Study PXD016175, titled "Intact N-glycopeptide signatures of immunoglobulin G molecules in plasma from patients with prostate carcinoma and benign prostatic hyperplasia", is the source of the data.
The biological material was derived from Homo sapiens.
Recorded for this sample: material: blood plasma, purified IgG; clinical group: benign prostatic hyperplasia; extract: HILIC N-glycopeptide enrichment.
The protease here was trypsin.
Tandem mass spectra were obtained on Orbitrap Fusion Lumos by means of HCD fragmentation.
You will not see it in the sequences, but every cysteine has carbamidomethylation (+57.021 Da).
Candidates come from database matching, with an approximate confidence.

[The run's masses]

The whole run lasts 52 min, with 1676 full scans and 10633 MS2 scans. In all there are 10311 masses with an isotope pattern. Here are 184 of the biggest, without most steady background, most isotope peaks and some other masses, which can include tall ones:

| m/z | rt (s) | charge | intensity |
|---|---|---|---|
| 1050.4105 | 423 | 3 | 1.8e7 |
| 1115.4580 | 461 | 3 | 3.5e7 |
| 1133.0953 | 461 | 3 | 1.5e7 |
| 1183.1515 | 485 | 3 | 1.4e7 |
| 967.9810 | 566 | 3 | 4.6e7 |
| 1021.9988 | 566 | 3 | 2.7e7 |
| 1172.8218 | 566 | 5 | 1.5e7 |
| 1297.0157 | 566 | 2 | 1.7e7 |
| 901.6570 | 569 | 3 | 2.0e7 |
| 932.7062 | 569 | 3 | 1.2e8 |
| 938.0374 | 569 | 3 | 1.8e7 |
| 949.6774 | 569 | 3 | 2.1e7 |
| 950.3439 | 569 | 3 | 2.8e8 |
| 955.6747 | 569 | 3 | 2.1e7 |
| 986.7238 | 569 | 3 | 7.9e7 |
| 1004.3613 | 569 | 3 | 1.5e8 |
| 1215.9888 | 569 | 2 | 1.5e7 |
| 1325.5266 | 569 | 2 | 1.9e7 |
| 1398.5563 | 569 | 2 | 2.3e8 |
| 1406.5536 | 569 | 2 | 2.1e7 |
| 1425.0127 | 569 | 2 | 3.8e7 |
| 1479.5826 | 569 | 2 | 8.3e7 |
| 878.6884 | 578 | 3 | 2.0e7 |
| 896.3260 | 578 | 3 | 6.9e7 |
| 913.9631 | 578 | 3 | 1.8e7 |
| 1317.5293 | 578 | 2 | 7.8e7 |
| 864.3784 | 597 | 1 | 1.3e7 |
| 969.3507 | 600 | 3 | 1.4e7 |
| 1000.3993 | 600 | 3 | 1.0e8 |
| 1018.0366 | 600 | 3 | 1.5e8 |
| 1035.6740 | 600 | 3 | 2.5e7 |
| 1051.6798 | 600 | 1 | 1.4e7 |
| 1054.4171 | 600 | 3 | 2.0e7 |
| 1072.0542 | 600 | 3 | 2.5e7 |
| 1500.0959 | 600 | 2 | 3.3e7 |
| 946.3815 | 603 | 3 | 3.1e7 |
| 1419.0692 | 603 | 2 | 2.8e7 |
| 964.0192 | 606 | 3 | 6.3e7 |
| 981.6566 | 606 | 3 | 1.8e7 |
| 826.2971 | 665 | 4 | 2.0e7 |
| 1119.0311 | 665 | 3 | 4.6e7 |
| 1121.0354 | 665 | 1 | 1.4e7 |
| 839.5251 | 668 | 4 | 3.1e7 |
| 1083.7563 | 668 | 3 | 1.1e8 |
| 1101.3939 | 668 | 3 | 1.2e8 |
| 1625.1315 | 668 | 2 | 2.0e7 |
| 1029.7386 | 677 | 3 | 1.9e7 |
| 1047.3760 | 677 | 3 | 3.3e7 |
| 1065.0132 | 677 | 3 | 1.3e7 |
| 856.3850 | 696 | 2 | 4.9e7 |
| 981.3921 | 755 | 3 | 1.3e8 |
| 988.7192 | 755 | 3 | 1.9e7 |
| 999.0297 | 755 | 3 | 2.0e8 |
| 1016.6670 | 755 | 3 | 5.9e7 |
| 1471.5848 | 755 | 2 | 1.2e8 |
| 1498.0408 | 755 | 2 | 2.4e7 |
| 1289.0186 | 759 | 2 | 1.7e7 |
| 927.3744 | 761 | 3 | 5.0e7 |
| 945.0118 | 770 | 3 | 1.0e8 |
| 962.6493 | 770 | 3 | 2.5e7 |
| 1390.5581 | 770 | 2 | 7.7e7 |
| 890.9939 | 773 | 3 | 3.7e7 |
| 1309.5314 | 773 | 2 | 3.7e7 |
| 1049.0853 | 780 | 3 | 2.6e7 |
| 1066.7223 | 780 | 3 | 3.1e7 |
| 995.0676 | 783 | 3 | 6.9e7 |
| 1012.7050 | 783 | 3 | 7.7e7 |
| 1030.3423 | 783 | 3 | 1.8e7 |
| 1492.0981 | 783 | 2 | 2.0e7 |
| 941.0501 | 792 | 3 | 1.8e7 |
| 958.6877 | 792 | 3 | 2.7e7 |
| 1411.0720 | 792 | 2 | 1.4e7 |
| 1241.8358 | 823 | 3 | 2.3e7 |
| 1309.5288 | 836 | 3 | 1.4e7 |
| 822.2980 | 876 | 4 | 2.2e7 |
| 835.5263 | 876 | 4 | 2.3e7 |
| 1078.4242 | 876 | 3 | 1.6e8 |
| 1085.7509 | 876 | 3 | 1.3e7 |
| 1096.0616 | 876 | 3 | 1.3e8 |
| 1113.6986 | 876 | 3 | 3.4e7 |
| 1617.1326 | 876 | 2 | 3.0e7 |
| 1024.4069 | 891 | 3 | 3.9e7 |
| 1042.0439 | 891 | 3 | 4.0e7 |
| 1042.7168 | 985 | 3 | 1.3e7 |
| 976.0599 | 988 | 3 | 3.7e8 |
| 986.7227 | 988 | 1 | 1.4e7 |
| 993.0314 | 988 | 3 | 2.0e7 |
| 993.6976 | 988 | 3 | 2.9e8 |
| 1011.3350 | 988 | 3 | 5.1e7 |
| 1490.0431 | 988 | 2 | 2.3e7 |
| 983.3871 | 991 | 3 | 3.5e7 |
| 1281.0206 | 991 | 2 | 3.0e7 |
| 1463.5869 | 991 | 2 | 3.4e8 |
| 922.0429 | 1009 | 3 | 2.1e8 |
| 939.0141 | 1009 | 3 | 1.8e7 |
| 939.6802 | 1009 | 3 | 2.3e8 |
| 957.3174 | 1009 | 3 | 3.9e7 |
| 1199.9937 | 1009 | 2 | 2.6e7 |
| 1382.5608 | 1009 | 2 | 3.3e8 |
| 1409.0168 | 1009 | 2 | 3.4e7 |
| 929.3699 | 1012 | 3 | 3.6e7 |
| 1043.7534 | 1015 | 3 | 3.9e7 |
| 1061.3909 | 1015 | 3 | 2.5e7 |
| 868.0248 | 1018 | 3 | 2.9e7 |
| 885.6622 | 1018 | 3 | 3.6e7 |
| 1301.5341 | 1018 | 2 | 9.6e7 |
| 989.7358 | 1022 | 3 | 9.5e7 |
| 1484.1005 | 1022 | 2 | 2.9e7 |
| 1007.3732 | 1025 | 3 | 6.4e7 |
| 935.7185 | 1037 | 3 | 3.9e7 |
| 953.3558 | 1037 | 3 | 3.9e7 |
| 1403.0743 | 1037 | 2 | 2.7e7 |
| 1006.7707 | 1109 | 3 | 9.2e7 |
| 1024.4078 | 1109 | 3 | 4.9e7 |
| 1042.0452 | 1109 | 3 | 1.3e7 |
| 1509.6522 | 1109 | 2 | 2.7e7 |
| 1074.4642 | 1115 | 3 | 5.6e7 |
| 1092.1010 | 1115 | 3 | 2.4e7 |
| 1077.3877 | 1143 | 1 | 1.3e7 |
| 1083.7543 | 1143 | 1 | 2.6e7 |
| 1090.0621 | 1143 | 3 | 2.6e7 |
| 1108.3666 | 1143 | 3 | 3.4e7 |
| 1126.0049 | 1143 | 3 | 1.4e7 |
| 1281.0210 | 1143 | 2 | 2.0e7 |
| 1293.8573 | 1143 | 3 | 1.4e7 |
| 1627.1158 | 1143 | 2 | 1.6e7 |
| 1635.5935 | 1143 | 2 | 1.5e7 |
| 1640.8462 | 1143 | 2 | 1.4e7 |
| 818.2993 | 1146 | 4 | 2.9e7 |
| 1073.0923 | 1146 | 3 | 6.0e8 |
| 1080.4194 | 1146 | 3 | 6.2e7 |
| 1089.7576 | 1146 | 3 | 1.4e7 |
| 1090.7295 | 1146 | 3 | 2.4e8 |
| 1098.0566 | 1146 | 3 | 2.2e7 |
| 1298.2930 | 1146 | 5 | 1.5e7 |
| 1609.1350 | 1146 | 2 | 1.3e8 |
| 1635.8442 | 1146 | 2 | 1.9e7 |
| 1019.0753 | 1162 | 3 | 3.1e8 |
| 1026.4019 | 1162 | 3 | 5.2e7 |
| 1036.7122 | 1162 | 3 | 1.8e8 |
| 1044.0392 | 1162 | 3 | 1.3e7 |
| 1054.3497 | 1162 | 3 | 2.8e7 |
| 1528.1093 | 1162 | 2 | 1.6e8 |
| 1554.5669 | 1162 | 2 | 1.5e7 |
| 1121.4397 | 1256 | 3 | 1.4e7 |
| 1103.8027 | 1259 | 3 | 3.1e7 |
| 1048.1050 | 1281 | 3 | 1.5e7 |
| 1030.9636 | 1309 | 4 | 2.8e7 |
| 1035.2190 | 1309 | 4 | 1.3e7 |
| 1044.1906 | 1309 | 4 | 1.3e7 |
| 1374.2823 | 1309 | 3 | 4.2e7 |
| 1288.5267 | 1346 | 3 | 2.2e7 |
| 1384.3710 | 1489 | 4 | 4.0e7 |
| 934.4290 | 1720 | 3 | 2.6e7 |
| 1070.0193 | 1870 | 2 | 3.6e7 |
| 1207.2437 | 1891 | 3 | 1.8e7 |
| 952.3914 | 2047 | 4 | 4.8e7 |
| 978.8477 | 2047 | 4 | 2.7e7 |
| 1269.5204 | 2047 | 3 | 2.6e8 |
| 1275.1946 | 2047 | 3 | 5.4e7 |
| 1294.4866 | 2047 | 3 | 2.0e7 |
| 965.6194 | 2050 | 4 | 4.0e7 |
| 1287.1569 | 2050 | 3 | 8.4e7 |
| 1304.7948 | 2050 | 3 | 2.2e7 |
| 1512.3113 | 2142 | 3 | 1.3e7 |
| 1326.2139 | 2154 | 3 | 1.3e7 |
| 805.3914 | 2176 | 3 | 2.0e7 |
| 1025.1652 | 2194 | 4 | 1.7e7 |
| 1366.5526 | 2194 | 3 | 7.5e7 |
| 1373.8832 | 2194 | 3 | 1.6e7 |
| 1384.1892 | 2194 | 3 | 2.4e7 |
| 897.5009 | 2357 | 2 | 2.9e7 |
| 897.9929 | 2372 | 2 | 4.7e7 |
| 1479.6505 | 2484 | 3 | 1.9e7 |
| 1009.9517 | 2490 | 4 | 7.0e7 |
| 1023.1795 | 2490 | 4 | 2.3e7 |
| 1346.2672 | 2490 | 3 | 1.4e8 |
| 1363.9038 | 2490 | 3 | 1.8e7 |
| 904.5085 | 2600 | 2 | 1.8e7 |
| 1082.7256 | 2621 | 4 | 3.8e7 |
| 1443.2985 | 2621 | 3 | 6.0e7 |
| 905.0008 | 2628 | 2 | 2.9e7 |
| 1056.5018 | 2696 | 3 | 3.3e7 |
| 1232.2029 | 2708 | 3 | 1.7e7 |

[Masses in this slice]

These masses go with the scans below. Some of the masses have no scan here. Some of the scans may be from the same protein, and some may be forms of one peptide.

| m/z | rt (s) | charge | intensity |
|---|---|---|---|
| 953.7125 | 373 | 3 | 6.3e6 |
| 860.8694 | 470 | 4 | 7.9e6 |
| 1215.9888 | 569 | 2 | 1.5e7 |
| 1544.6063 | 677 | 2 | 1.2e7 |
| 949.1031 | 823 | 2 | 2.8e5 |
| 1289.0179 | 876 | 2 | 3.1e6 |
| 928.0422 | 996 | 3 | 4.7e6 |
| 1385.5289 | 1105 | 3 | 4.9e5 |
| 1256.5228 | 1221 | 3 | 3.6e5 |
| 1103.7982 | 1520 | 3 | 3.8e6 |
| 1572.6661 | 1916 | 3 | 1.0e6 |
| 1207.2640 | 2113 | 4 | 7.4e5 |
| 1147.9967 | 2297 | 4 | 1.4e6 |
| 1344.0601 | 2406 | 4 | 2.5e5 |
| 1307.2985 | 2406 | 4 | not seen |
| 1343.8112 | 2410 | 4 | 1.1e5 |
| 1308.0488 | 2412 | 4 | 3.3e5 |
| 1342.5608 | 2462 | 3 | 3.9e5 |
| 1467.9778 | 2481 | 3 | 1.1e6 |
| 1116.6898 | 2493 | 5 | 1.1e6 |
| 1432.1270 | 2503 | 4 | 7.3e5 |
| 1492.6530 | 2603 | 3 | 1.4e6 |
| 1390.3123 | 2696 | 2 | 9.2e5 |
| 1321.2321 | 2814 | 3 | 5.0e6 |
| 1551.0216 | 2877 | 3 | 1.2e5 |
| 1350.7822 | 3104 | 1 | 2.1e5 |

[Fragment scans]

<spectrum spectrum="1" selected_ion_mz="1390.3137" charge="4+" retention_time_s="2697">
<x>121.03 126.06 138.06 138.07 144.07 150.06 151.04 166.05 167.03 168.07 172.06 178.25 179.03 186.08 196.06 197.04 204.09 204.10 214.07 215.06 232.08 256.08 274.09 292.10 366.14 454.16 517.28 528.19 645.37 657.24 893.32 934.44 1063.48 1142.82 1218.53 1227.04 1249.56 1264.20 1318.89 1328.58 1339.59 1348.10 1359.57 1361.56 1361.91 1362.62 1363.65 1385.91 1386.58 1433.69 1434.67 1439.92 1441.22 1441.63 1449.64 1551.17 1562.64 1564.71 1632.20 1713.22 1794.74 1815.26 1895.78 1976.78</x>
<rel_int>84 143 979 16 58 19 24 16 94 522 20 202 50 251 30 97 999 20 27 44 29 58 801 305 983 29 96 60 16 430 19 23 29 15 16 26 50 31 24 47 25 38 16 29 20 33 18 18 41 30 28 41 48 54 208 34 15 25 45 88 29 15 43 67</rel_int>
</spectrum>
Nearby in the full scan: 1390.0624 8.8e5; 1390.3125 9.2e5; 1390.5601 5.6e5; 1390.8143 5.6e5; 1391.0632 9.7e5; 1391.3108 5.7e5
Ion assignments: 138.06 (HexNAc fragment oxonium), 144.07 (HexNAc fragment oxonium), 168.07 (HexNAc-2H2O oxonium), 186.08 (HexNAc-H2O oxonium), 204.09 (HexNAc oxonium), 274.09 (NeuAc-H2O oxonium), 292.10 (NeuAc oxonium), 366.14 (HexHexNAc oxonium), 517.28 (y4), 528.19 (Hex2HexNAc oxonium), 645.37 (y5), 657.24 (HexHexNAcNeuAc oxonium), 934.44 (y7), 1063.48 (y8), 1218.53 (b20(2+)), 1227.04 (y20(2+)), 1249.56 (y9), 1348.10 (Y0(2+)), 1433.69 (y11), 1449.64 (Y1(2+)), 1551.17 (Y2(2+)), 1564.71 (y12), 1632.20 (Y3(2+)), 1713.22 (Y4(2+))
Possible identities:
#1 ELPGVCN[+2861.0001]ETMMALWEECKPCLK at M+2 [probable, 90%]

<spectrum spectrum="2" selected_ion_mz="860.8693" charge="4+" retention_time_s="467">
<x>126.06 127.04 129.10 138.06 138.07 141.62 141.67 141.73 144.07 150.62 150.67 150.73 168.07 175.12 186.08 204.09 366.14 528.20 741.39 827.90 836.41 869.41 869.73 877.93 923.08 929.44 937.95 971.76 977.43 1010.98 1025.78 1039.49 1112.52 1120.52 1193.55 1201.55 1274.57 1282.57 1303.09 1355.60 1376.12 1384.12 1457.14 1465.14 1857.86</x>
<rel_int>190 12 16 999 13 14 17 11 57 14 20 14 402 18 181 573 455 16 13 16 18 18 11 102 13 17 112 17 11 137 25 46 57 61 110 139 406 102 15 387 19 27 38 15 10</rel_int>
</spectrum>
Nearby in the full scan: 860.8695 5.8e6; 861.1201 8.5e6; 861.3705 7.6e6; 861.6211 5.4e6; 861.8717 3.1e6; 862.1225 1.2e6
Ion assignments: none made
Possible identities: no peptide assigned

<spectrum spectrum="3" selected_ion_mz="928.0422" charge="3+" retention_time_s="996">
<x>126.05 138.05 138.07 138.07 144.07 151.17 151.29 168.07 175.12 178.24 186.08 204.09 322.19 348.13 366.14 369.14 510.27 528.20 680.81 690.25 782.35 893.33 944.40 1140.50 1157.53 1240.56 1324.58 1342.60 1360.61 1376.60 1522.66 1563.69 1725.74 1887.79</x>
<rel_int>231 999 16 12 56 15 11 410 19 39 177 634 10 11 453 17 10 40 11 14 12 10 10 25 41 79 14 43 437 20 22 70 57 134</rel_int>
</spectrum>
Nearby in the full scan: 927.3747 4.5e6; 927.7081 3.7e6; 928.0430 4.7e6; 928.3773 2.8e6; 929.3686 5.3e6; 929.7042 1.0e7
Ion assignments: 138.05 (HexNAc fragment oxonium), 144.07 (HexNAc fragment oxonium), 168.07 (HexNAc-2H2O oxonium), 175.12 (y1), 186.08 (HexNAc-H2O oxonium), 204.09 (HexNAc oxonium), 322.19 (y2), 366.14 (HexHexNAc oxonium), 369.14 (b3-H2O), 510.27 (y4), 528.20 (Hex2HexNAc oxonium), 680.81 (Y1(2+)), 782.35 (Y2(2+)), 944.40 (Y4(2+)), 1157.53 (Y0), 1360.61 (Y1), 1563.69 (Y2), 1725.74 (Y3), 1887.79 (Y4)
Possible identities:
#1 EEQFN[+1622.5816]STFR at M+2 [probable, 90%]

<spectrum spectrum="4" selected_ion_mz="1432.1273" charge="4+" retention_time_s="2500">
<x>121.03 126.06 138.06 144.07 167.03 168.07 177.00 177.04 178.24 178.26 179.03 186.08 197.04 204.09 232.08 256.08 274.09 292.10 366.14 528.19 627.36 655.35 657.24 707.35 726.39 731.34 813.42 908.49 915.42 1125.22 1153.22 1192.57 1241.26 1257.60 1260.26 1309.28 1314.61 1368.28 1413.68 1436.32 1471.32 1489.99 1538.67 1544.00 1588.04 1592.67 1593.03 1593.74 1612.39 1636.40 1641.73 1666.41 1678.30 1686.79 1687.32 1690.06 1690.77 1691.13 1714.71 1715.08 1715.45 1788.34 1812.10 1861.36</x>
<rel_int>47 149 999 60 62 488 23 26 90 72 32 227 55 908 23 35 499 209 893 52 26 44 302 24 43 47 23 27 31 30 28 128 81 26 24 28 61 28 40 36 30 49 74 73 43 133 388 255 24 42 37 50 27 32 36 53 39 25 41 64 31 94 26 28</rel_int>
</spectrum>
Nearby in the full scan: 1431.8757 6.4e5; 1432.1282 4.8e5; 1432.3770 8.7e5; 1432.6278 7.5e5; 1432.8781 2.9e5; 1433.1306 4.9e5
Ion assignments: 138.06 (HexNAc fragment oxonium), 144.07 (HexNAc fragment oxonium), 168.07 (HexNAc-2H2O oxonium), 186.08 (HexNAc-H2O oxonium), 204.09 (HexNAc oxonium), 274.09 (NeuAc-H2O oxonium), 292.10 (NeuAc oxonium), 366.14 (HexHexNAc oxonium), 528.19 (Hex2HexNAc oxonium), 627.36 (a6), 655.35 (b6), 657.24 (HexHexNAcNeuAc oxonium), 707.35 (y12(2+)), 726.39 (b7), 731.34 (y6), 813.42 (b8), 908.49 (b9-H2O), 915.42 (y8), 1192.57 (Y1(3+)), 1241.26 (Y1+Fuc(3+)), 1257.60 (y10), 1260.26 (Y2(3+)), 1368.28 (Y4(3+)), 1413.68 (y12), 1686.79 (Y0(2+)), 1788.34 (Y1(2+)), 1861.36 (Y1+Fuc(2+))
Possible identities:
#1 FSLLGHASISCTVEN[+2350.8304]ETIGVWRPSPPTCEK at M+2 [probable, 90%]

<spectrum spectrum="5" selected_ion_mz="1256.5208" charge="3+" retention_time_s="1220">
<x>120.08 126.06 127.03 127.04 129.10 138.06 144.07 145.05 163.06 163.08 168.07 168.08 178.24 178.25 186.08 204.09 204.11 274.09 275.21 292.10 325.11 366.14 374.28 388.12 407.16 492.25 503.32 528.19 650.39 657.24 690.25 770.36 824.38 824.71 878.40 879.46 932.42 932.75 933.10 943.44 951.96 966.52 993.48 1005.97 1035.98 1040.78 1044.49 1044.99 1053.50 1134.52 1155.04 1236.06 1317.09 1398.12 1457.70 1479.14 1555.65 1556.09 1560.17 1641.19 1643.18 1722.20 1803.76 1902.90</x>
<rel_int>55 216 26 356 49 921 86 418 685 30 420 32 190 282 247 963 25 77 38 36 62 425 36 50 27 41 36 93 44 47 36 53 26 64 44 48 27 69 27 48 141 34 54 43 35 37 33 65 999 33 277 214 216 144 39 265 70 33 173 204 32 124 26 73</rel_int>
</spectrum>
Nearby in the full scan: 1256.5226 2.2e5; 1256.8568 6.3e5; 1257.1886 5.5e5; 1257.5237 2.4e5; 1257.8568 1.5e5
Ion assignments: 120.08 (immonium F), 129.10 (y1-H2O), 138.06 (HexNAc fragment oxonium), 144.07 (HexNAc fragment oxonium), 168.07 (HexNAc-2H2O oxonium), 186.08 (HexNAc-H2O oxonium), 204.09 (HexNAc oxonium), 275.21 (y2), 366.14 (HexHexNAc oxonium), 374.28 (y3), 407.16 (b4), 503.32 (y4), 528.19 (Hex2HexNAc oxonium), 650.39 (y5), 770.36 (Y2(3+)), 824.38 (Y3(3+)), 824.71 (Y3(3+) M+1), 878.40 (Y4(3+)), 932.42 (Y5(3+)), 951.96 (Y0(2+)), 966.52 (y8), 1053.50 (Y1(2+)), 1155.04 (Y2(2+)), 1236.06 (Y3(2+)), 1317.09 (Y4(2+)), 1398.12 (Y5(2+)), 1902.90 (Y0)
Possible identities:
#1 FSDGLESNSSTQFEVKK plus an N-glycan near 1865 Da; its composition is open [probable, 90%]

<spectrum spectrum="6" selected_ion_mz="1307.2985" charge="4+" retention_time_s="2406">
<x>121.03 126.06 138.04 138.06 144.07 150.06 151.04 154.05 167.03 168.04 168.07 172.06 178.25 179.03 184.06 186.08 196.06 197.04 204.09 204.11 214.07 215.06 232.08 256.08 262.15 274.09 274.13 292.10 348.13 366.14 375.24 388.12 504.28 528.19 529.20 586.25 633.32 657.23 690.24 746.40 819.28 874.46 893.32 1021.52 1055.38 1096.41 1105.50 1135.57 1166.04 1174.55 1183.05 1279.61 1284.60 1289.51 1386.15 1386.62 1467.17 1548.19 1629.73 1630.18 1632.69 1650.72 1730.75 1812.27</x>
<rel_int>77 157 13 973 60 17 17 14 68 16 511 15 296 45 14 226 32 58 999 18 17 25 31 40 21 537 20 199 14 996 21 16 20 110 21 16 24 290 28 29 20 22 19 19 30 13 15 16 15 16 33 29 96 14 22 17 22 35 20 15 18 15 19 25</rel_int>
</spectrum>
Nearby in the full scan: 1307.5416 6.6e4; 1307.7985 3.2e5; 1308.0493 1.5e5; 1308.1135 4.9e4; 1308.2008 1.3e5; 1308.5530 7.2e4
Ion assignments: 138.06 (HexNAc fragment oxonium), 144.07 (HexNAc fragment oxonium), 168.07 (HexNAc-2H2O oxonium), 186.08 (HexNAc-H2O oxonium), 204.09 (HexNAc oxonium), 262.15 (y2), 274.09 (NeuAc-H2O oxonium), 292.10 (NeuAc oxonium), 366.14 (HexHexNAc oxonium), 375.24 (y3), 504.28 (y4), 528.19 (Hex2HexNAc oxonium), 633.32 (y5), 657.23 (HexHexNAcNeuAc oxonium), 746.40 (y6), 874.46 (y7), 1021.52 (y8), 1135.57 (y9), 1279.61 (y11), 1284.60 (Y1(2+)), 1386.15 (Y2(2+)), 1467.17 (Y3(2+)), 1548.19 (Y4(2+))
Possible identities:
#1 AALAAFNAQNN[+2861.0001]GSNFQLEEISR [probable, 90%]

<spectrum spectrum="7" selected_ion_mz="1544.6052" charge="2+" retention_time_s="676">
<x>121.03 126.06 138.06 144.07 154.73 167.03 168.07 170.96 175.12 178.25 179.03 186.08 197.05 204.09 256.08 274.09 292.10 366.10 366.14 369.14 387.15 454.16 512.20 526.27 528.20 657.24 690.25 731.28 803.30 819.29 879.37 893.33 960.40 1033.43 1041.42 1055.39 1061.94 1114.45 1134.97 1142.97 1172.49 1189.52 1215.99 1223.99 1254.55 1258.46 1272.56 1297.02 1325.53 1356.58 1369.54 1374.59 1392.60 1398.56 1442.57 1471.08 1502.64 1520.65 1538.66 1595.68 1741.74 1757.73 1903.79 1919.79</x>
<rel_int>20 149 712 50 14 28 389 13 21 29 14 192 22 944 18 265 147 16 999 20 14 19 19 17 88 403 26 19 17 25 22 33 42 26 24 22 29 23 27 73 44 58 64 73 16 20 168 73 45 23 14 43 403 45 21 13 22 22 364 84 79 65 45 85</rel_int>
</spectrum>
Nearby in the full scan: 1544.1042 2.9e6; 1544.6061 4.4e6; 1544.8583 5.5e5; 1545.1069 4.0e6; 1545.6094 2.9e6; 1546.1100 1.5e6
Ion assignments: 138.06 (HexNAc fragment oxonium), 144.07 (HexNAc fragment oxonium), 168.07 (HexNAc-2H2O oxonium), 175.12 (y1), 186.08 (HexNAc-H2O oxonium), 204.09 (HexNAc oxonium), 274.09 (NeuAc-H2O oxonium), 292.10 (NeuAc oxonium), 366.14 (HexHexNAc oxonium), 369.14 (b3-H2O), 387.15 (b3), 512.20 (HexHexNAcFuc oxonium), 526.27 (y4), 528.20 (Hex2HexNAc oxonium), 657.24 (HexHexNAcNeuAc oxonium), 879.37 (Y3(2+)), 960.40 (Y4(2+)), 1041.42 (Y5(2+)), 1189.52 (Y0), 1392.60 (Y1), 1538.66 (Y1+Fuc), 1595.68 (Y2), 1741.74 (Y2+Fuc), 1757.73 (Y3), 1919.79 (Y4)
Possible identities:
#1 EEQYN[+1897.6821]STYR at M+1 [probable, 90%]

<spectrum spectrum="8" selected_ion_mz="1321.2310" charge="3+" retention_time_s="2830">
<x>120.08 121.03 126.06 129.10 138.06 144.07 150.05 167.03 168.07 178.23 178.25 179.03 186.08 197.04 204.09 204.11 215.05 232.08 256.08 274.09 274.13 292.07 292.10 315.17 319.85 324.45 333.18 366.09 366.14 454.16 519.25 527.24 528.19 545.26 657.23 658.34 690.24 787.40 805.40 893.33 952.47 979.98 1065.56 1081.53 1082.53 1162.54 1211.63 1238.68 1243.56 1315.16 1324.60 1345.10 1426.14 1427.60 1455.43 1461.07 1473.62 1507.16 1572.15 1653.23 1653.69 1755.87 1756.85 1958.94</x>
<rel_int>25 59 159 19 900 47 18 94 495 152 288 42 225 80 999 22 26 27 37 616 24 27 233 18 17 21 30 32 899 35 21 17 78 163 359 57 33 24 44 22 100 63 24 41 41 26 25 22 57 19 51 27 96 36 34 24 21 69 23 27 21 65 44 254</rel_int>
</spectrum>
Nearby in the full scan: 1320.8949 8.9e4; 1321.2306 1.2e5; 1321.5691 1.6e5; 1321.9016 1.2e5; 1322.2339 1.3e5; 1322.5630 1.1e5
Ion assignments: 120.08 (immonium F), 129.10 (y1-H2O), 138.06 (HexNAc fragment oxonium), 144.07 (HexNAc fragment oxonium), 168.07 (HexNAc-2H2O oxonium), 186.08 (HexNAc-H2O oxonium), 204.09 (HexNAc oxonium), 274.09 (NeuAc-H2O oxonium), 292.10 (NeuAc oxonium), 315.17 (y3-H2O), 333.18 (y3), 366.14 (HexHexNAc oxonium), 519.25 (b5), 527.24 (y5-H2O), 528.19 (Hex2HexNAc oxonium), 545.26 (y5), 657.23 (HexHexNAcNeuAc oxonium), 658.34 (y6), 787.40 (b8-NH3), 805.40 (y7), 952.47 (y8), 979.98 (Y1(2+)), 1065.56 (y9), 1081.53 (b10-NH3), 1082.53 (b10-NH3 M+1), 1162.54 (Y3(2+)), 1211.63 (b11), 1243.56 (Y4(2+)), 1324.60 (Y5(2+)), 1755.87 (Y0), 1958.94 (Y1)
Possible identities:
#1 YLGN[+2204.7724]ATAIFFLPDEGK at M+1 [probable, 90%]

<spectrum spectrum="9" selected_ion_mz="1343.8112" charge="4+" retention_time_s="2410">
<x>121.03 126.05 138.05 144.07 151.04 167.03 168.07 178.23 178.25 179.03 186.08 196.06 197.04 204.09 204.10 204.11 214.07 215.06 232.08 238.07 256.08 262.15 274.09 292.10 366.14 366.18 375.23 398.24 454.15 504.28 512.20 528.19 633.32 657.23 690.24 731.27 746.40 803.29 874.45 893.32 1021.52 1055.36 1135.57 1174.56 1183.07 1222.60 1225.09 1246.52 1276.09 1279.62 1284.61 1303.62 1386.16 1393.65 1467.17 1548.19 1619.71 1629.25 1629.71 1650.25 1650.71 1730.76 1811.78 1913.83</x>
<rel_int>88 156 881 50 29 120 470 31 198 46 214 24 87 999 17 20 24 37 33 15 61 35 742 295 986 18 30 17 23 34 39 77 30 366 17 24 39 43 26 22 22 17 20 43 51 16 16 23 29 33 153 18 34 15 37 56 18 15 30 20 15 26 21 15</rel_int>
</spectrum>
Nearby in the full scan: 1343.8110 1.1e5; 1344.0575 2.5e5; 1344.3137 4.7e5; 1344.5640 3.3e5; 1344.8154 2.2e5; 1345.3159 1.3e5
Ion assignments: 138.05 (HexNAc fragment oxonium), 144.07 (HexNAc fragment oxonium), 168.07 (HexNAc-2H2O oxonium), 186.08 (HexNAc-H2O oxonium), 204.09 (HexNAc oxonium), 262.15 (y2), 274.09 (NeuAc-H2O oxonium), 292.10 (NeuAc oxonium), 366.14 (HexHexNAc oxonium), 375.23 (y3), 398.24 (b5), 504.28 (y4), 512.20 (HexHexNAcFuc oxonium), 528.19 (Hex2HexNAc oxonium), 633.32 (y5), 657.23 (HexHexNAcNeuAc oxonium), 746.40 (y6), 874.45 (y7), 1021.52 (y8), 1135.57 (y9), 1183.07 (Y0(2+)), 1222.60 (y10), 1279.62 (y11), 1284.61 (Y1(2+)), 1386.16 (Y2(2+)), 1393.65 (y12), 1467.17 (Y3(2+)), 1548.19 (Y4(2+)), 1629.25 (Y5(2+))
Possible identities:
#1 AALAAFNAQNN[+3007.0580]GSNFQLEEISR [probable, 90%]

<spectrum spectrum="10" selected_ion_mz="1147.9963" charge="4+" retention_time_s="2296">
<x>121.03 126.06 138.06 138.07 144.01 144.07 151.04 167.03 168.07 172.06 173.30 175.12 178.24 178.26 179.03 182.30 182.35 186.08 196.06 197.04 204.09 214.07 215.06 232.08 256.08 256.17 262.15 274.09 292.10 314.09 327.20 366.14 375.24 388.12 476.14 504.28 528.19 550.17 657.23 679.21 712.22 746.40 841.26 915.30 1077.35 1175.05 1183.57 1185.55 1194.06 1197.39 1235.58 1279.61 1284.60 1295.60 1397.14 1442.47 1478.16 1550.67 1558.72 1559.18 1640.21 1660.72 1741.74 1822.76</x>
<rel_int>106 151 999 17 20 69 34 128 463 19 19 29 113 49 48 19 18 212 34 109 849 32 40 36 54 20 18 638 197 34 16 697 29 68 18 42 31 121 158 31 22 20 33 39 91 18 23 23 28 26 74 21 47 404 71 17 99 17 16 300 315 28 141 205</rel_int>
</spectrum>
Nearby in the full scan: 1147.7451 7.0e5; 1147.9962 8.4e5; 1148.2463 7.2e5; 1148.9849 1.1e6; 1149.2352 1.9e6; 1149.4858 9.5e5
Ion assignments: none made
Possible identities: no reliable match

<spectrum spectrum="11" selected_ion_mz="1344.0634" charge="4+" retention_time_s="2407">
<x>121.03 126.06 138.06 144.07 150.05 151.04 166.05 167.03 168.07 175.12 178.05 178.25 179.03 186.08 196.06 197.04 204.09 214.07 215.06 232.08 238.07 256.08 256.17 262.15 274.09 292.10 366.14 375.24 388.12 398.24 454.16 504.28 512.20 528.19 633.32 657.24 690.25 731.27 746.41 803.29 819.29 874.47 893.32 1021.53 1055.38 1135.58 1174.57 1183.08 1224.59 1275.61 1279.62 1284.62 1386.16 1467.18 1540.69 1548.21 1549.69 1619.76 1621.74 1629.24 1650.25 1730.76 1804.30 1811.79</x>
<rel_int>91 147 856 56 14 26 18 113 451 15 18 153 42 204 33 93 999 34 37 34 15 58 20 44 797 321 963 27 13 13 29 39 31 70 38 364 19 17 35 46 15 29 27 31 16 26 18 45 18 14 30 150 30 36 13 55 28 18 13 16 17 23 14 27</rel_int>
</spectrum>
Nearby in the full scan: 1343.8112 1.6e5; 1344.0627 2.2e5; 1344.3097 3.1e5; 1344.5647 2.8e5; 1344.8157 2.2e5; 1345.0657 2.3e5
Ion assignments: 138.06 (HexNAc fragment oxonium), 144.07 (HexNAc fragment oxonium), 168.07 (HexNAc-2H2O oxonium), 175.12 (y1), 186.08 (HexNAc-H2O oxonium), 204.09 (HexNAc oxonium), 256.17 (b3), 262.15 (y2), 274.09 (NeuAc-H2O oxonium), 292.10 (NeuAc oxonium), 366.14 (HexHexNAc oxonium), 375.24 (y3), 398.24 (b5), 504.28 (y4), 512.20 (HexHexNAcFuc oxonium), 528.19 (Hex2HexNAc oxonium), 633.32 (y5), 657.24 (HexHexNAcNeuAc oxonium), 746.41 (y6), 874.47 (y7), 1021.53 (y8), 1135.58 (y9), 1183.08 (Y0(2+)), 1279.62 (y11), 1284.62 (Y1(2+)), 1386.16 (Y2(2+)), 1467.18 (Y3(2+)), 1548.21 (Y4(2+)), 1619.76 (b16), 1629.24 (Y5(2+))
Possible identities:
#1 AALAAFNAQNN[+3007.0580]GSNFQLEEISR at M+1 [probable, 90%]

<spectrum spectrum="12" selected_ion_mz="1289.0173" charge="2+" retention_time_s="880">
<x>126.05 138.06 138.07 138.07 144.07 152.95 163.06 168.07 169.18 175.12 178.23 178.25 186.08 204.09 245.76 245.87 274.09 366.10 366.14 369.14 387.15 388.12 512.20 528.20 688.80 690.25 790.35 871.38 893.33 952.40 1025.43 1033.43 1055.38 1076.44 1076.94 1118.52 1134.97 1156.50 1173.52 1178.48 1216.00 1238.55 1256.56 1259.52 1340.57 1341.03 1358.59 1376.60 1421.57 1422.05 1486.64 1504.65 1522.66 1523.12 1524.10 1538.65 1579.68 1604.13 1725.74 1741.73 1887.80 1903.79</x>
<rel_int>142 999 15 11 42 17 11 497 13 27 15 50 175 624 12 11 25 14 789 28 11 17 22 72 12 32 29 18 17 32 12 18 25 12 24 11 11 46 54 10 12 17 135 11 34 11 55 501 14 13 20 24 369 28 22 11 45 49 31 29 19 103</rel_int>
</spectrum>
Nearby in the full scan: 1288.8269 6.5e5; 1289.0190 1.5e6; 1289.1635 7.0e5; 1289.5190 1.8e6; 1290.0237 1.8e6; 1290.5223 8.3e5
Ion assignments: 138.06 (HexNAc fragment oxonium), 144.07 (HexNAc fragment oxonium), 168.07 (HexNAc-2H2O oxonium), 175.12 (y1), 186.08 (HexNAc-H2O oxonium), 204.09 (HexNAc oxonium), 366.14 (HexHexNAc oxonium), 369.14 (b3-H2O), 387.15 (b3), 512.20 (HexHexNAcFuc oxonium), 528.20 (Hex2HexNAc oxonium), 688.80 (Y1(2+)), 790.35 (Y2(2+)), 871.38 (Y3(2+)), 952.40 (Y4(2+)), 1033.43 (Y5(2+)), 1173.52 (Y0), 1376.60 (Y1), 1522.66 (Y1+Fuc), 1579.68 (Y2), 1725.74 (Y2+Fuc), 1741.73 (Y3), 1903.79 (Y4)
Possible identities:
#1 EEQFN[+1403.5073]STYR [probable, 90%]

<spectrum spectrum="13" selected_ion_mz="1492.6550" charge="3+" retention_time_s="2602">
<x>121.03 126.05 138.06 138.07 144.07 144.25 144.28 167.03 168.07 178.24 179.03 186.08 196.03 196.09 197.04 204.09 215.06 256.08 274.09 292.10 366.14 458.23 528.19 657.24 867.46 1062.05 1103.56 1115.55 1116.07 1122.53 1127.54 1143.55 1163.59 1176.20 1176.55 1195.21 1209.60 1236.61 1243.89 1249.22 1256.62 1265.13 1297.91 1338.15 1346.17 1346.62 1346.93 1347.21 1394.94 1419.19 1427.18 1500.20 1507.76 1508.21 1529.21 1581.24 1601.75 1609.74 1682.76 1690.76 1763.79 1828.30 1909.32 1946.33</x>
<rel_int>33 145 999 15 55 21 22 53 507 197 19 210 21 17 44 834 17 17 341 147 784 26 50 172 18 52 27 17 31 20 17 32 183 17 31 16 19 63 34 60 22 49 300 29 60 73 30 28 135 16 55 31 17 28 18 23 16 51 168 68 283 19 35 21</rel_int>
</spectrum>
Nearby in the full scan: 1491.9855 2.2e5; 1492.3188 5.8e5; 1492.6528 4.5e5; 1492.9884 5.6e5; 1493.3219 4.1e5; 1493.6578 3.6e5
Ion assignments: none made
Possible identities: not identified

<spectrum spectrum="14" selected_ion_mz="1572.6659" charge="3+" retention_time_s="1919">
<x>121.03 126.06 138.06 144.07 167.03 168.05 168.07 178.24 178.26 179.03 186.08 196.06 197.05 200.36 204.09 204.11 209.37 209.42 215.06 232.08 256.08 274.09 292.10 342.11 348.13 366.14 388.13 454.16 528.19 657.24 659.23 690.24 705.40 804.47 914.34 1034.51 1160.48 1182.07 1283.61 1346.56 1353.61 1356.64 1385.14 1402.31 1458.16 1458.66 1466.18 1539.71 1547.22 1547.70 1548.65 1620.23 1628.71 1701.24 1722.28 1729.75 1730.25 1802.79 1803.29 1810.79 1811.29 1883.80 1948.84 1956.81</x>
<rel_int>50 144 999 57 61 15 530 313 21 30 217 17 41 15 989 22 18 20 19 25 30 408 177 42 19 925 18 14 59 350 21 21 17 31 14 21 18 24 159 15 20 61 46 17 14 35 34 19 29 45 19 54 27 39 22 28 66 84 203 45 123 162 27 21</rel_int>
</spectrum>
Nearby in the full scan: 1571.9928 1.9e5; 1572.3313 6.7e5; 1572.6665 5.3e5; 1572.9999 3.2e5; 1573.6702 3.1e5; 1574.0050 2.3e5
Ion assignments: 138.06 (HexNAc fragment oxonium), 144.07 (HexNAc fragment oxonium), 168.07 (HexNAc-2H2O oxonium), 186.08 (HexNAc-H2O oxonium), 204.09 (HexNAc oxonium), 274.09 (NeuAc-H2O oxonium), 292.10 (NeuAc oxonium), 342.11 (y2), 366.14 (HexHexNAc oxonium), 528.19 (Hex2HexNAc oxonium), 657.24 (HexHexNAcNeuAc oxonium), 705.40 (b7), 804.47 (b8), 914.34 (y8), 1160.48 (y10), 1182.07 (Y0(2+)), 1283.61 (Y1(2+)), 1346.56 (y12), 1356.64 (Y1+Fuc(2+)), 1385.14 (Y2(2+)), 1458.16 (Y2+Fuc(2+)), 1458.66 (Y2+Fuc(2+) M+1), 1466.18 (Y3(2+)), 1547.22 (Y4(2+))
Possible identities:
#1 LAGKPTHVN[+2350.8304]VSVVM[+15.9949]AEVDGTCY at M+2 [probable, 90%]

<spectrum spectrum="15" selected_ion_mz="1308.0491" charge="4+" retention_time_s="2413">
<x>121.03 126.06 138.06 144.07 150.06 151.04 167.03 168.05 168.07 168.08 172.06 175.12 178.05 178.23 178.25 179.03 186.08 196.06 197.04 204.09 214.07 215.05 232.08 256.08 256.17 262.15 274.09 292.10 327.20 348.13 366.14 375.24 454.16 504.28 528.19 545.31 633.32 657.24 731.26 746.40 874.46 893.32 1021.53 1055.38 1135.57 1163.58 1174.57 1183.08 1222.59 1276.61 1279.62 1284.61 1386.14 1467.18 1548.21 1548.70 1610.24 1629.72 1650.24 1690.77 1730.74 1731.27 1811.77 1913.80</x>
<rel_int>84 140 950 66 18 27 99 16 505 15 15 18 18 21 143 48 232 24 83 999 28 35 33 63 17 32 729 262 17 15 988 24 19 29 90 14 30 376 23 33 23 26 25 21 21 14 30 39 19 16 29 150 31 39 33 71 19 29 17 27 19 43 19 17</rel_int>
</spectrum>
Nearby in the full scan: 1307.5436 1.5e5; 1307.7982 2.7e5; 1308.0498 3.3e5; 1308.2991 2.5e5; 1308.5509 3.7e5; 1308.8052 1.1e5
Ion assignments: 138.06 (HexNAc fragment oxonium), 144.07 (HexNAc fragment oxonium), 168.07 (HexNAc-2H2O oxonium), 175.12 (y1), 186.08 (HexNAc-H2O oxonium), 204.09 (HexNAc oxonium), 256.17 (b3), 262.15 (y2), 327.20 (b4), 366.14 (HexHexNAc oxonium), 375.24 (y3), 504.28 (y4), 528.19 (Hex2HexNAc oxonium), 545.31 (b6), 633.32 (y5), 746.40 (y6), 874.46 (y7), 1021.53 (y8), 1135.57 (y9), 1183.08 (Y0(2+)), 1222.59 (y10), 1279.62 (y11), 1284.61 (Y1(2+)), 1386.14 (Y2(2+)), 1467.18 (Y3(2+)), 1548.21 (Y4(2+)), 1548.70 (Y4(2+) M+1)
Possible identities:
#1 AALAAFNAQNNGSNFQLEEISR plus an N-glycan near 2864 Da; its composition is open [probable, 90%]

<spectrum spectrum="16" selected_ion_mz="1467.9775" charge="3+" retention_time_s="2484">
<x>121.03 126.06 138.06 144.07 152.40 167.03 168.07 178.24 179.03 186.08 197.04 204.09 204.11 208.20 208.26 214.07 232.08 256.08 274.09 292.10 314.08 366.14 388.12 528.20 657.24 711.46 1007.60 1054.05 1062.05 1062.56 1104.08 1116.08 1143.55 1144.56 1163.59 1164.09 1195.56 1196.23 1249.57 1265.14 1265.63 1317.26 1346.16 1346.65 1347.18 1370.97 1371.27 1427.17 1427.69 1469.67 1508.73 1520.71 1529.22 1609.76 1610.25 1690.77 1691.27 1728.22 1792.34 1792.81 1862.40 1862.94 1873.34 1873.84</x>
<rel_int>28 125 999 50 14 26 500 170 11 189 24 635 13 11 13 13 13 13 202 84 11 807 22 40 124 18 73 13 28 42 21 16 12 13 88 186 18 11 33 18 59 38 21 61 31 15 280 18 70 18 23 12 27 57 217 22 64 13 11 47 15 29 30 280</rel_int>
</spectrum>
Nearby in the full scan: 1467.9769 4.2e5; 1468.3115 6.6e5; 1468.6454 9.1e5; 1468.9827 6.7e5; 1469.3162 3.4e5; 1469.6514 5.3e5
Ion assignments: none made
Possible identities: unidentified

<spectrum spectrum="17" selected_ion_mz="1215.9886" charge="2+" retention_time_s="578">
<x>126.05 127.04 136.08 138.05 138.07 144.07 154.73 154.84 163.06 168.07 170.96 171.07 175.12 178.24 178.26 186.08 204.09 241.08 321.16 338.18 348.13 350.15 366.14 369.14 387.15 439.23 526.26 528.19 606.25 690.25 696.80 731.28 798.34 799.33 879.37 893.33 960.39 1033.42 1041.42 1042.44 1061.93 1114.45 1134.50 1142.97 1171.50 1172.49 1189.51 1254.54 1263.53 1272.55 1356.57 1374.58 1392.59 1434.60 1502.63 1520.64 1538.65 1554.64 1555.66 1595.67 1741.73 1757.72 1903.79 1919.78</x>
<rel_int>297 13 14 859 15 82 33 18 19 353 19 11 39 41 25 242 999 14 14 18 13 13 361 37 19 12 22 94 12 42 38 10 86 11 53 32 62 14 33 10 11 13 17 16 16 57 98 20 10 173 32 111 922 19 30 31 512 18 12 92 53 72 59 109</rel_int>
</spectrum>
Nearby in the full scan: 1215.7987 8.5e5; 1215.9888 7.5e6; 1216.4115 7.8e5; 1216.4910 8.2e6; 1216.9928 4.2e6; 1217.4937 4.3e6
Ion assignments: 136.08 (immonium Y), 138.05 (HexNAc fragment oxonium), 144.07 (HexNAc fragment oxonium), 168.07 (HexNAc-2H2O oxonium), 175.12 (y1), 186.08 (HexNAc-H2O oxonium), 204.09 (HexNAc oxonium), 241.08 (b2-H2O), 321.16 (y2-NH3), 338.18 (y2), 366.14 (HexHexNAc oxonium), 369.14 (b3-H2O), 387.15 (b3), 439.23 (y3), 526.26 (y4), 528.19 (Hex2HexNAc oxonium), 696.80 (Y1(2+)), 798.34 (Y2(2+)), 879.37 (Y3(2+)), 960.39 (Y4(2+)), 1041.42 (Y5(2+)), 1189.51 (Y0), 1392.59 (Y1), 1538.65 (Y1+Fuc), 1595.67 (Y2), 1741.73 (Y2+Fuc), 1757.72 (Y3), 1919.78 (Y4)
Possible identities:
#1 EEQYN[+1241.4545]STYR [probable, 90%]

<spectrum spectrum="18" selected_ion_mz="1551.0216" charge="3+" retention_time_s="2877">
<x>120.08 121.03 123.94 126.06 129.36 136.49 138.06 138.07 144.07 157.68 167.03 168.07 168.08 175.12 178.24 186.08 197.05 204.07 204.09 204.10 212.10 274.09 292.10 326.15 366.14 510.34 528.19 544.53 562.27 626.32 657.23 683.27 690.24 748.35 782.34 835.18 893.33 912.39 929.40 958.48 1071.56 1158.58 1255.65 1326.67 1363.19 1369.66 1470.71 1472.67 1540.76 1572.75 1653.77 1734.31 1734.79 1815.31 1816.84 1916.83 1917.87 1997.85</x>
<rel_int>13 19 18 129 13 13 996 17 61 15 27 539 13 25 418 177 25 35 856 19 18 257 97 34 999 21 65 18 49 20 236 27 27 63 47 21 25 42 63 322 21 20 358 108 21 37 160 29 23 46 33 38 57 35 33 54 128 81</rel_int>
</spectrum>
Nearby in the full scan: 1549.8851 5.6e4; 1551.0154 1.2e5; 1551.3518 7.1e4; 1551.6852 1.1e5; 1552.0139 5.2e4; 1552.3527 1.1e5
Ion assignments: 120.08 (immonium F), 138.06 (HexNAc fragment oxonium), 144.07 (HexNAc fragment oxonium), 168.07 (HexNAc-2H2O oxonium), 175.12 (y1), 186.08 (HexNAc-H2O oxonium), 204.09 (HexNAc oxonium), 212.10 (b2), 274.09 (NeuAc-H2O oxonium), 292.10 (NeuAc oxonium), 326.15 (b3), 366.14 (HexHexNAc oxonium), 528.19 (Hex2HexNAc oxonium), 562.27 (y5), 657.23 (HexHexNAcNeuAc oxonium), 683.27 (b6), 748.35 (y6), 782.34 (b7), 912.39 (b8-NH3), 929.40 (b8), 958.48 (y8), 1071.56 (y9), 1255.65 (y11), 1326.67 (y12), 1470.71 (Y1(2+)), 1734.31 (Y4(2+)), 1815.31 (Y5(2+))
Possible identities:
#1 NPNNDQVFPN[+1913.6770]GTLAPSIPIWGGSWR [probable, 90%]

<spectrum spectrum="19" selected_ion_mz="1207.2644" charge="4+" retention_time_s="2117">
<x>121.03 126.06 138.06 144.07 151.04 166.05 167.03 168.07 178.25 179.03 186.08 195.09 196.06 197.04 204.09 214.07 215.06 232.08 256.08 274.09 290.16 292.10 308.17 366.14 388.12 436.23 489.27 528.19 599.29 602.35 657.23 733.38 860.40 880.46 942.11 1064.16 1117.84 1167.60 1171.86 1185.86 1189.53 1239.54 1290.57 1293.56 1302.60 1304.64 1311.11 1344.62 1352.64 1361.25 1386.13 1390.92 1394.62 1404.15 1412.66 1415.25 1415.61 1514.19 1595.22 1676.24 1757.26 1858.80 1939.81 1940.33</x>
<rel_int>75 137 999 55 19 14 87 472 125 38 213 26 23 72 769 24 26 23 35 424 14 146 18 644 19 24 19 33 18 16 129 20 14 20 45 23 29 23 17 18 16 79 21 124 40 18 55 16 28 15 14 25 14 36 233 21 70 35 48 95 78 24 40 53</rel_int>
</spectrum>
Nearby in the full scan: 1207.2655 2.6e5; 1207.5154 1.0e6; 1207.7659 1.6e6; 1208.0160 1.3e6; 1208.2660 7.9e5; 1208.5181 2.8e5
Ion assignments: 138.06 (HexNAc fragment oxonium), 144.07 (HexNAc fragment oxonium), 168.07 (HexNAc-2H2O oxonium), 186.08 (HexNAc-H2O oxonium), 195.09 (b2), 204.09 (HexNAc oxonium), 274.09 (NeuAc-H2O oxonium), 290.16 (b3-H2O), 292.10 (NeuAc oxonium), 308.17 (b3), 366.14 (HexHexNAc oxonium), 436.23 (b4), 489.27 (y4), 528.19 (Hex2HexNAc oxonium), 599.29 (b5), 602.35 (y5), 657.23 (HexHexNAcNeuAc oxonium), 733.38 (y6), 860.40 (b7), 880.46 (y7), 942.11 (Y1(3+)), 1117.84 (Y4(3+)), 1167.60 (y10), 1171.86 (Y5(3+)), 1189.53 (b10), 1311.11 (Y0(2+)), 1412.66 (Y1(2+)), 1514.19 (Y2(2+)), 1595.22 (Y3(2+)), 1676.24 (Y4(2+)), 1757.26 (Y5(2+))
Possible identities:
#1 HGIQYFNN[+2204.7724]NTQHSSLFMLNEVK [probable, 90%]

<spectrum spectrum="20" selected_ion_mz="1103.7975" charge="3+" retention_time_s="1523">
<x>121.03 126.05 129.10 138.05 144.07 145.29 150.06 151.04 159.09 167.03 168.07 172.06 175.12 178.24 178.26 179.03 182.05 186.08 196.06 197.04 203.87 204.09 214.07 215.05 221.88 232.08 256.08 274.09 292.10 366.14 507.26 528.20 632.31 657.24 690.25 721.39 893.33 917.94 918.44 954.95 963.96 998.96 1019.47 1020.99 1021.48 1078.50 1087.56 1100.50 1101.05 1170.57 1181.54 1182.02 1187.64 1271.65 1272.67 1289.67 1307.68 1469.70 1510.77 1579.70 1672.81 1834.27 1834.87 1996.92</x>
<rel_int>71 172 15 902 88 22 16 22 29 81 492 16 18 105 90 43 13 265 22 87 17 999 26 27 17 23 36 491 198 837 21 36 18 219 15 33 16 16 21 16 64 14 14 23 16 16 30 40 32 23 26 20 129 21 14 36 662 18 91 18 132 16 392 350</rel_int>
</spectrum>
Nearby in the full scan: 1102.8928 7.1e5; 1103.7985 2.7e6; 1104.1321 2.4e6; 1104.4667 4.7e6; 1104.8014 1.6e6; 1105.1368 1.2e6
Ion assignments: 138.05 (HexNAc fragment oxonium), 144.07 (HexNAc fragment oxonium), 168.07 (HexNAc-2H2O oxonium), 175.12 (y1), 186.08 (HexNAc-H2O oxonium), 204.09 (HexNAc oxonium), 274.09 (NeuAc-H2O oxonium), 292.10 (NeuAc oxonium), 366.14 (HexHexNAc oxonium), 507.26 (y5), 528.20 (Hex2HexNAc oxonium), 657.24 (HexHexNAcNeuAc oxonium), 721.39 (y7), 917.94 (Y4(2+)), 918.44 (Y4(2+) M+1), 998.96 (Y5(2+)), 1307.68 (Y1), 1510.77 (Y2), 1672.81 (Y3), 1834.87 (Y4), 1996.92 (Y5)
Possible identities:
#1 GLN[+2204.7724]VTLSSTGR [probable, 90%]

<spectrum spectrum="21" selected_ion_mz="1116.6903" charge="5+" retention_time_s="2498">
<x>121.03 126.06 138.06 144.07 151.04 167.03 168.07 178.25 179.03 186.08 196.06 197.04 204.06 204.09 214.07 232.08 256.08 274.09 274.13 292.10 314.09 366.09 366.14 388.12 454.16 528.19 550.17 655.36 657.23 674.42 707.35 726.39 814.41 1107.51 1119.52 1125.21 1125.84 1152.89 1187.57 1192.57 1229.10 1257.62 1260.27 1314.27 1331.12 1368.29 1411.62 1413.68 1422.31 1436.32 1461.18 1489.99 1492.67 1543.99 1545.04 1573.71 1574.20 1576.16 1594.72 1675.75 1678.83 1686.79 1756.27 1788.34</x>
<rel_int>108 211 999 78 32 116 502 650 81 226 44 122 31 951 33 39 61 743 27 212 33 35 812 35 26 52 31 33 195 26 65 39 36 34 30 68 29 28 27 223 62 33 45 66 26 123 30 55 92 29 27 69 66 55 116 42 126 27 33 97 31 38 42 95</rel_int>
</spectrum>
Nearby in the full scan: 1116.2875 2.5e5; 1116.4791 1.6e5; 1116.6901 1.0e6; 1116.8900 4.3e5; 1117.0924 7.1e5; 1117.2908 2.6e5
Ion assignments: none made
Possible identities: not identified

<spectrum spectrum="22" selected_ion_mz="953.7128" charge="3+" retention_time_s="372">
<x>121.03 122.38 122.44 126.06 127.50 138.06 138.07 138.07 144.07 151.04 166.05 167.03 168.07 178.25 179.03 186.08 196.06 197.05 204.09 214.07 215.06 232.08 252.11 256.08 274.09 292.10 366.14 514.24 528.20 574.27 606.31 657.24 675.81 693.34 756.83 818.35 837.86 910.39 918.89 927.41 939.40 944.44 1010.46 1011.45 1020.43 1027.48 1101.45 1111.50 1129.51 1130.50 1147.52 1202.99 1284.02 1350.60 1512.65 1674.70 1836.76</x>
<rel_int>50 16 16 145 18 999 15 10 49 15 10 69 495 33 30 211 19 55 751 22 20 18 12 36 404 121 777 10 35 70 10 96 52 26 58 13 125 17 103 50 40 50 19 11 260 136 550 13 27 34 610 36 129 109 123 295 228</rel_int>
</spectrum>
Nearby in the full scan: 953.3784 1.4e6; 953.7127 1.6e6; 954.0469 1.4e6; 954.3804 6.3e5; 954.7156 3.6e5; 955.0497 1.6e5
Ion assignments: 138.06 (HexNAc fragment oxonium), 144.07 (HexNAc fragment oxonium), 168.07 (HexNAc-2H2O oxonium), 186.08 (HexNAc-H2O oxonium), 204.09 (HexNAc oxonium), 252.11 (b2), 274.09 (NeuAc-H2O oxonium), 292.10 (NeuAc oxonium), 366.14 (HexHexNAc oxonium), 528.20 (Hex2HexNAc oxonium), 574.27 (Y1(2+)), 606.31 (y5), 657.24 (HexHexNAcNeuAc oxonium), 675.81 (Y2(2+)), 693.34 (y6), 756.83 (Y3(2+)), 837.86 (Y4(2+)), 918.89 (Y5(2+)), 944.44 (Y0), 1147.52 (Y1), 1350.60 (Y2), 1512.65 (Y3), 1674.70 (Y4), 1836.76 (Y5)
Possible identities:
#1 HN[+1913.6770]STGCLR at M+1 [probable, 90%]

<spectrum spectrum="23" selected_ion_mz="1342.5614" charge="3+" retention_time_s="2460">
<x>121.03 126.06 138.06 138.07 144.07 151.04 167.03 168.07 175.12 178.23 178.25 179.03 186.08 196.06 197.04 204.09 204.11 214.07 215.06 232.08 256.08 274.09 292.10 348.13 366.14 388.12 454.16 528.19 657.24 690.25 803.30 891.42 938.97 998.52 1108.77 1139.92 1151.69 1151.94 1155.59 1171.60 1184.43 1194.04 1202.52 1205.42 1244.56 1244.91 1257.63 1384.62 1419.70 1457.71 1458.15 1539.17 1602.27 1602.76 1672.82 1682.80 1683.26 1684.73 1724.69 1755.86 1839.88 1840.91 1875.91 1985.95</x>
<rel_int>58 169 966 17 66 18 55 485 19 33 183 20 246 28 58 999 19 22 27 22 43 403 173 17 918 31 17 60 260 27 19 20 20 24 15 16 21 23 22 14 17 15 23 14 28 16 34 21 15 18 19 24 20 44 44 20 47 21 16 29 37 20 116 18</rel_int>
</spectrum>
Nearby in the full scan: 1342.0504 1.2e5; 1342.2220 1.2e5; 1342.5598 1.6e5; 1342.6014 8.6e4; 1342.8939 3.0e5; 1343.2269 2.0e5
Ion assignments: 138.06 (HexNAc fragment oxonium), 144.07 (HexNAc fragment oxonium), 168.07 (HexNAc-2H2O oxonium), 175.12 (y1), 186.08 (HexNAc-H2O oxonium), 204.09 (HexNAc oxonium), 366.14 (HexHexNAc oxonium), 528.19 (Hex2HexNAc oxonium), 998.52 (y8), 1257.63 (y11), 1457.71 (y13), 1672.82 (Y0), 1875.91 (Y1)
Possible identities:
#1 NTSISTAYMELSSLR carrying about 2353 Da of N-glycan of unsettled composition [probable, 90%]

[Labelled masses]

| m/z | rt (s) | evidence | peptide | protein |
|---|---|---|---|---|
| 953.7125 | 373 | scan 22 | HN[+1913.6770]STGCLR at M+1 | CLU |
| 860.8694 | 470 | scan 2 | unassigned | - |
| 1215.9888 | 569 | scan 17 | EEQYN[+1241.4545]STYR | Immunoglobulin gamma-1 heavy chain (P0DOX5) (or a close relative) |
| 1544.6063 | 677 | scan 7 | EEQYN[+1897.6821]STYR at M+1 | Immunoglobulin gamma-1 heavy chain (P0DOX5) (or a close relative) |
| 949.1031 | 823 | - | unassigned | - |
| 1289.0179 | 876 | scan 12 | EEQFN[+1403.5073]STYR | IGHG4 |
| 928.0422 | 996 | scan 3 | EEQFN[+1622.5816]STFR at M+2 | IGHG2 |
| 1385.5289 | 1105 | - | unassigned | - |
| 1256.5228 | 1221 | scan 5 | FSDGLESNSSTQFEVKK with an N-glycan of about 1865 Da, composition not settled | C4B (or a close relative) |
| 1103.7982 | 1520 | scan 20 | GLN[+2204.7724]VTLSSTGR | C4B (or a close relative) |
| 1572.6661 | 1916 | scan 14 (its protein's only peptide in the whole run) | LAGKPTHVN[+2350.8304]VSVVM[+15.9949]AEVDGTCY at M+2 | IGHA1 (rests on one peptide) |
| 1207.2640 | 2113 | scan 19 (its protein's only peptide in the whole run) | HGIQYFNN[+2204.7724]NTQHSSLFMLNEVK | KNG1 (rests on one peptide) |
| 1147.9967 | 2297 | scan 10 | unassigned | - |
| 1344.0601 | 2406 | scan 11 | AALAAFNAQNN[+3007.0580]GSNFQLEEISR at M+1 | AHSG |
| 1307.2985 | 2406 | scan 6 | AALAAFNAQNN[+2861.0001]GSNFQLEEISR | AHSG |
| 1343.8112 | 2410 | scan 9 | AALAAFNAQNN[+3007.0580]GSNFQLEEISR | AHSG |
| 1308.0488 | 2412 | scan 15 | AALAAFNAQNNGSNFQLEEISR with an N-glycan of about 2864 Da, composition not settled | AHSG |
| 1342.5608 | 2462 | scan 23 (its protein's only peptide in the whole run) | NTSISTAYMELSSLR, glycosylated (about 2353 Da of glycan, composition uncertain) | IGHV1-8 (rests on one peptide) |
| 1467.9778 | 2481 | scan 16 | unassigned | - |
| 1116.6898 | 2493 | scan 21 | unassigned | - |
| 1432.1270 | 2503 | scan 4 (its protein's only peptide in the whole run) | FSLLGHASISCTVEN[+2350.8304]ETIGVWRPSPPTCEK at M+2 | C4BPA (rests on one peptide) |
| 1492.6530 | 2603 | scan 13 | unassigned | - |
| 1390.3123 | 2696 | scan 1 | ELPGVCN[+2861.0001]ETMMALWEECKPCLK at M+2 | CLU |
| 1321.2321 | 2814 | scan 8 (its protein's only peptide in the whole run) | YLGN[+2204.7724]ATAIFFLPDEGK at M+1 | SERPINA1 (rests on one peptide) |
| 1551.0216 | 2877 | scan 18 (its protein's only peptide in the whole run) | NPNNDQVFPN[+1913.6770]GTLAPSIPIWGGSWR | FCGBP (rests on one peptide) |
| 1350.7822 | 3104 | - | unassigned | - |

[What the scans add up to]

- Scans 1 and 22: 2 peptides of Clusterin (CLU, P10909). These scans cover residues 97-118 and 290-297 of its 449 residues.
- Scans 5 and 20: 2 peptides of Complement C4-B (C4B, P0C0L5). These scans cover residues 219-235 and 1326-1336 of its 1744 residues. Each could also come from a close relative.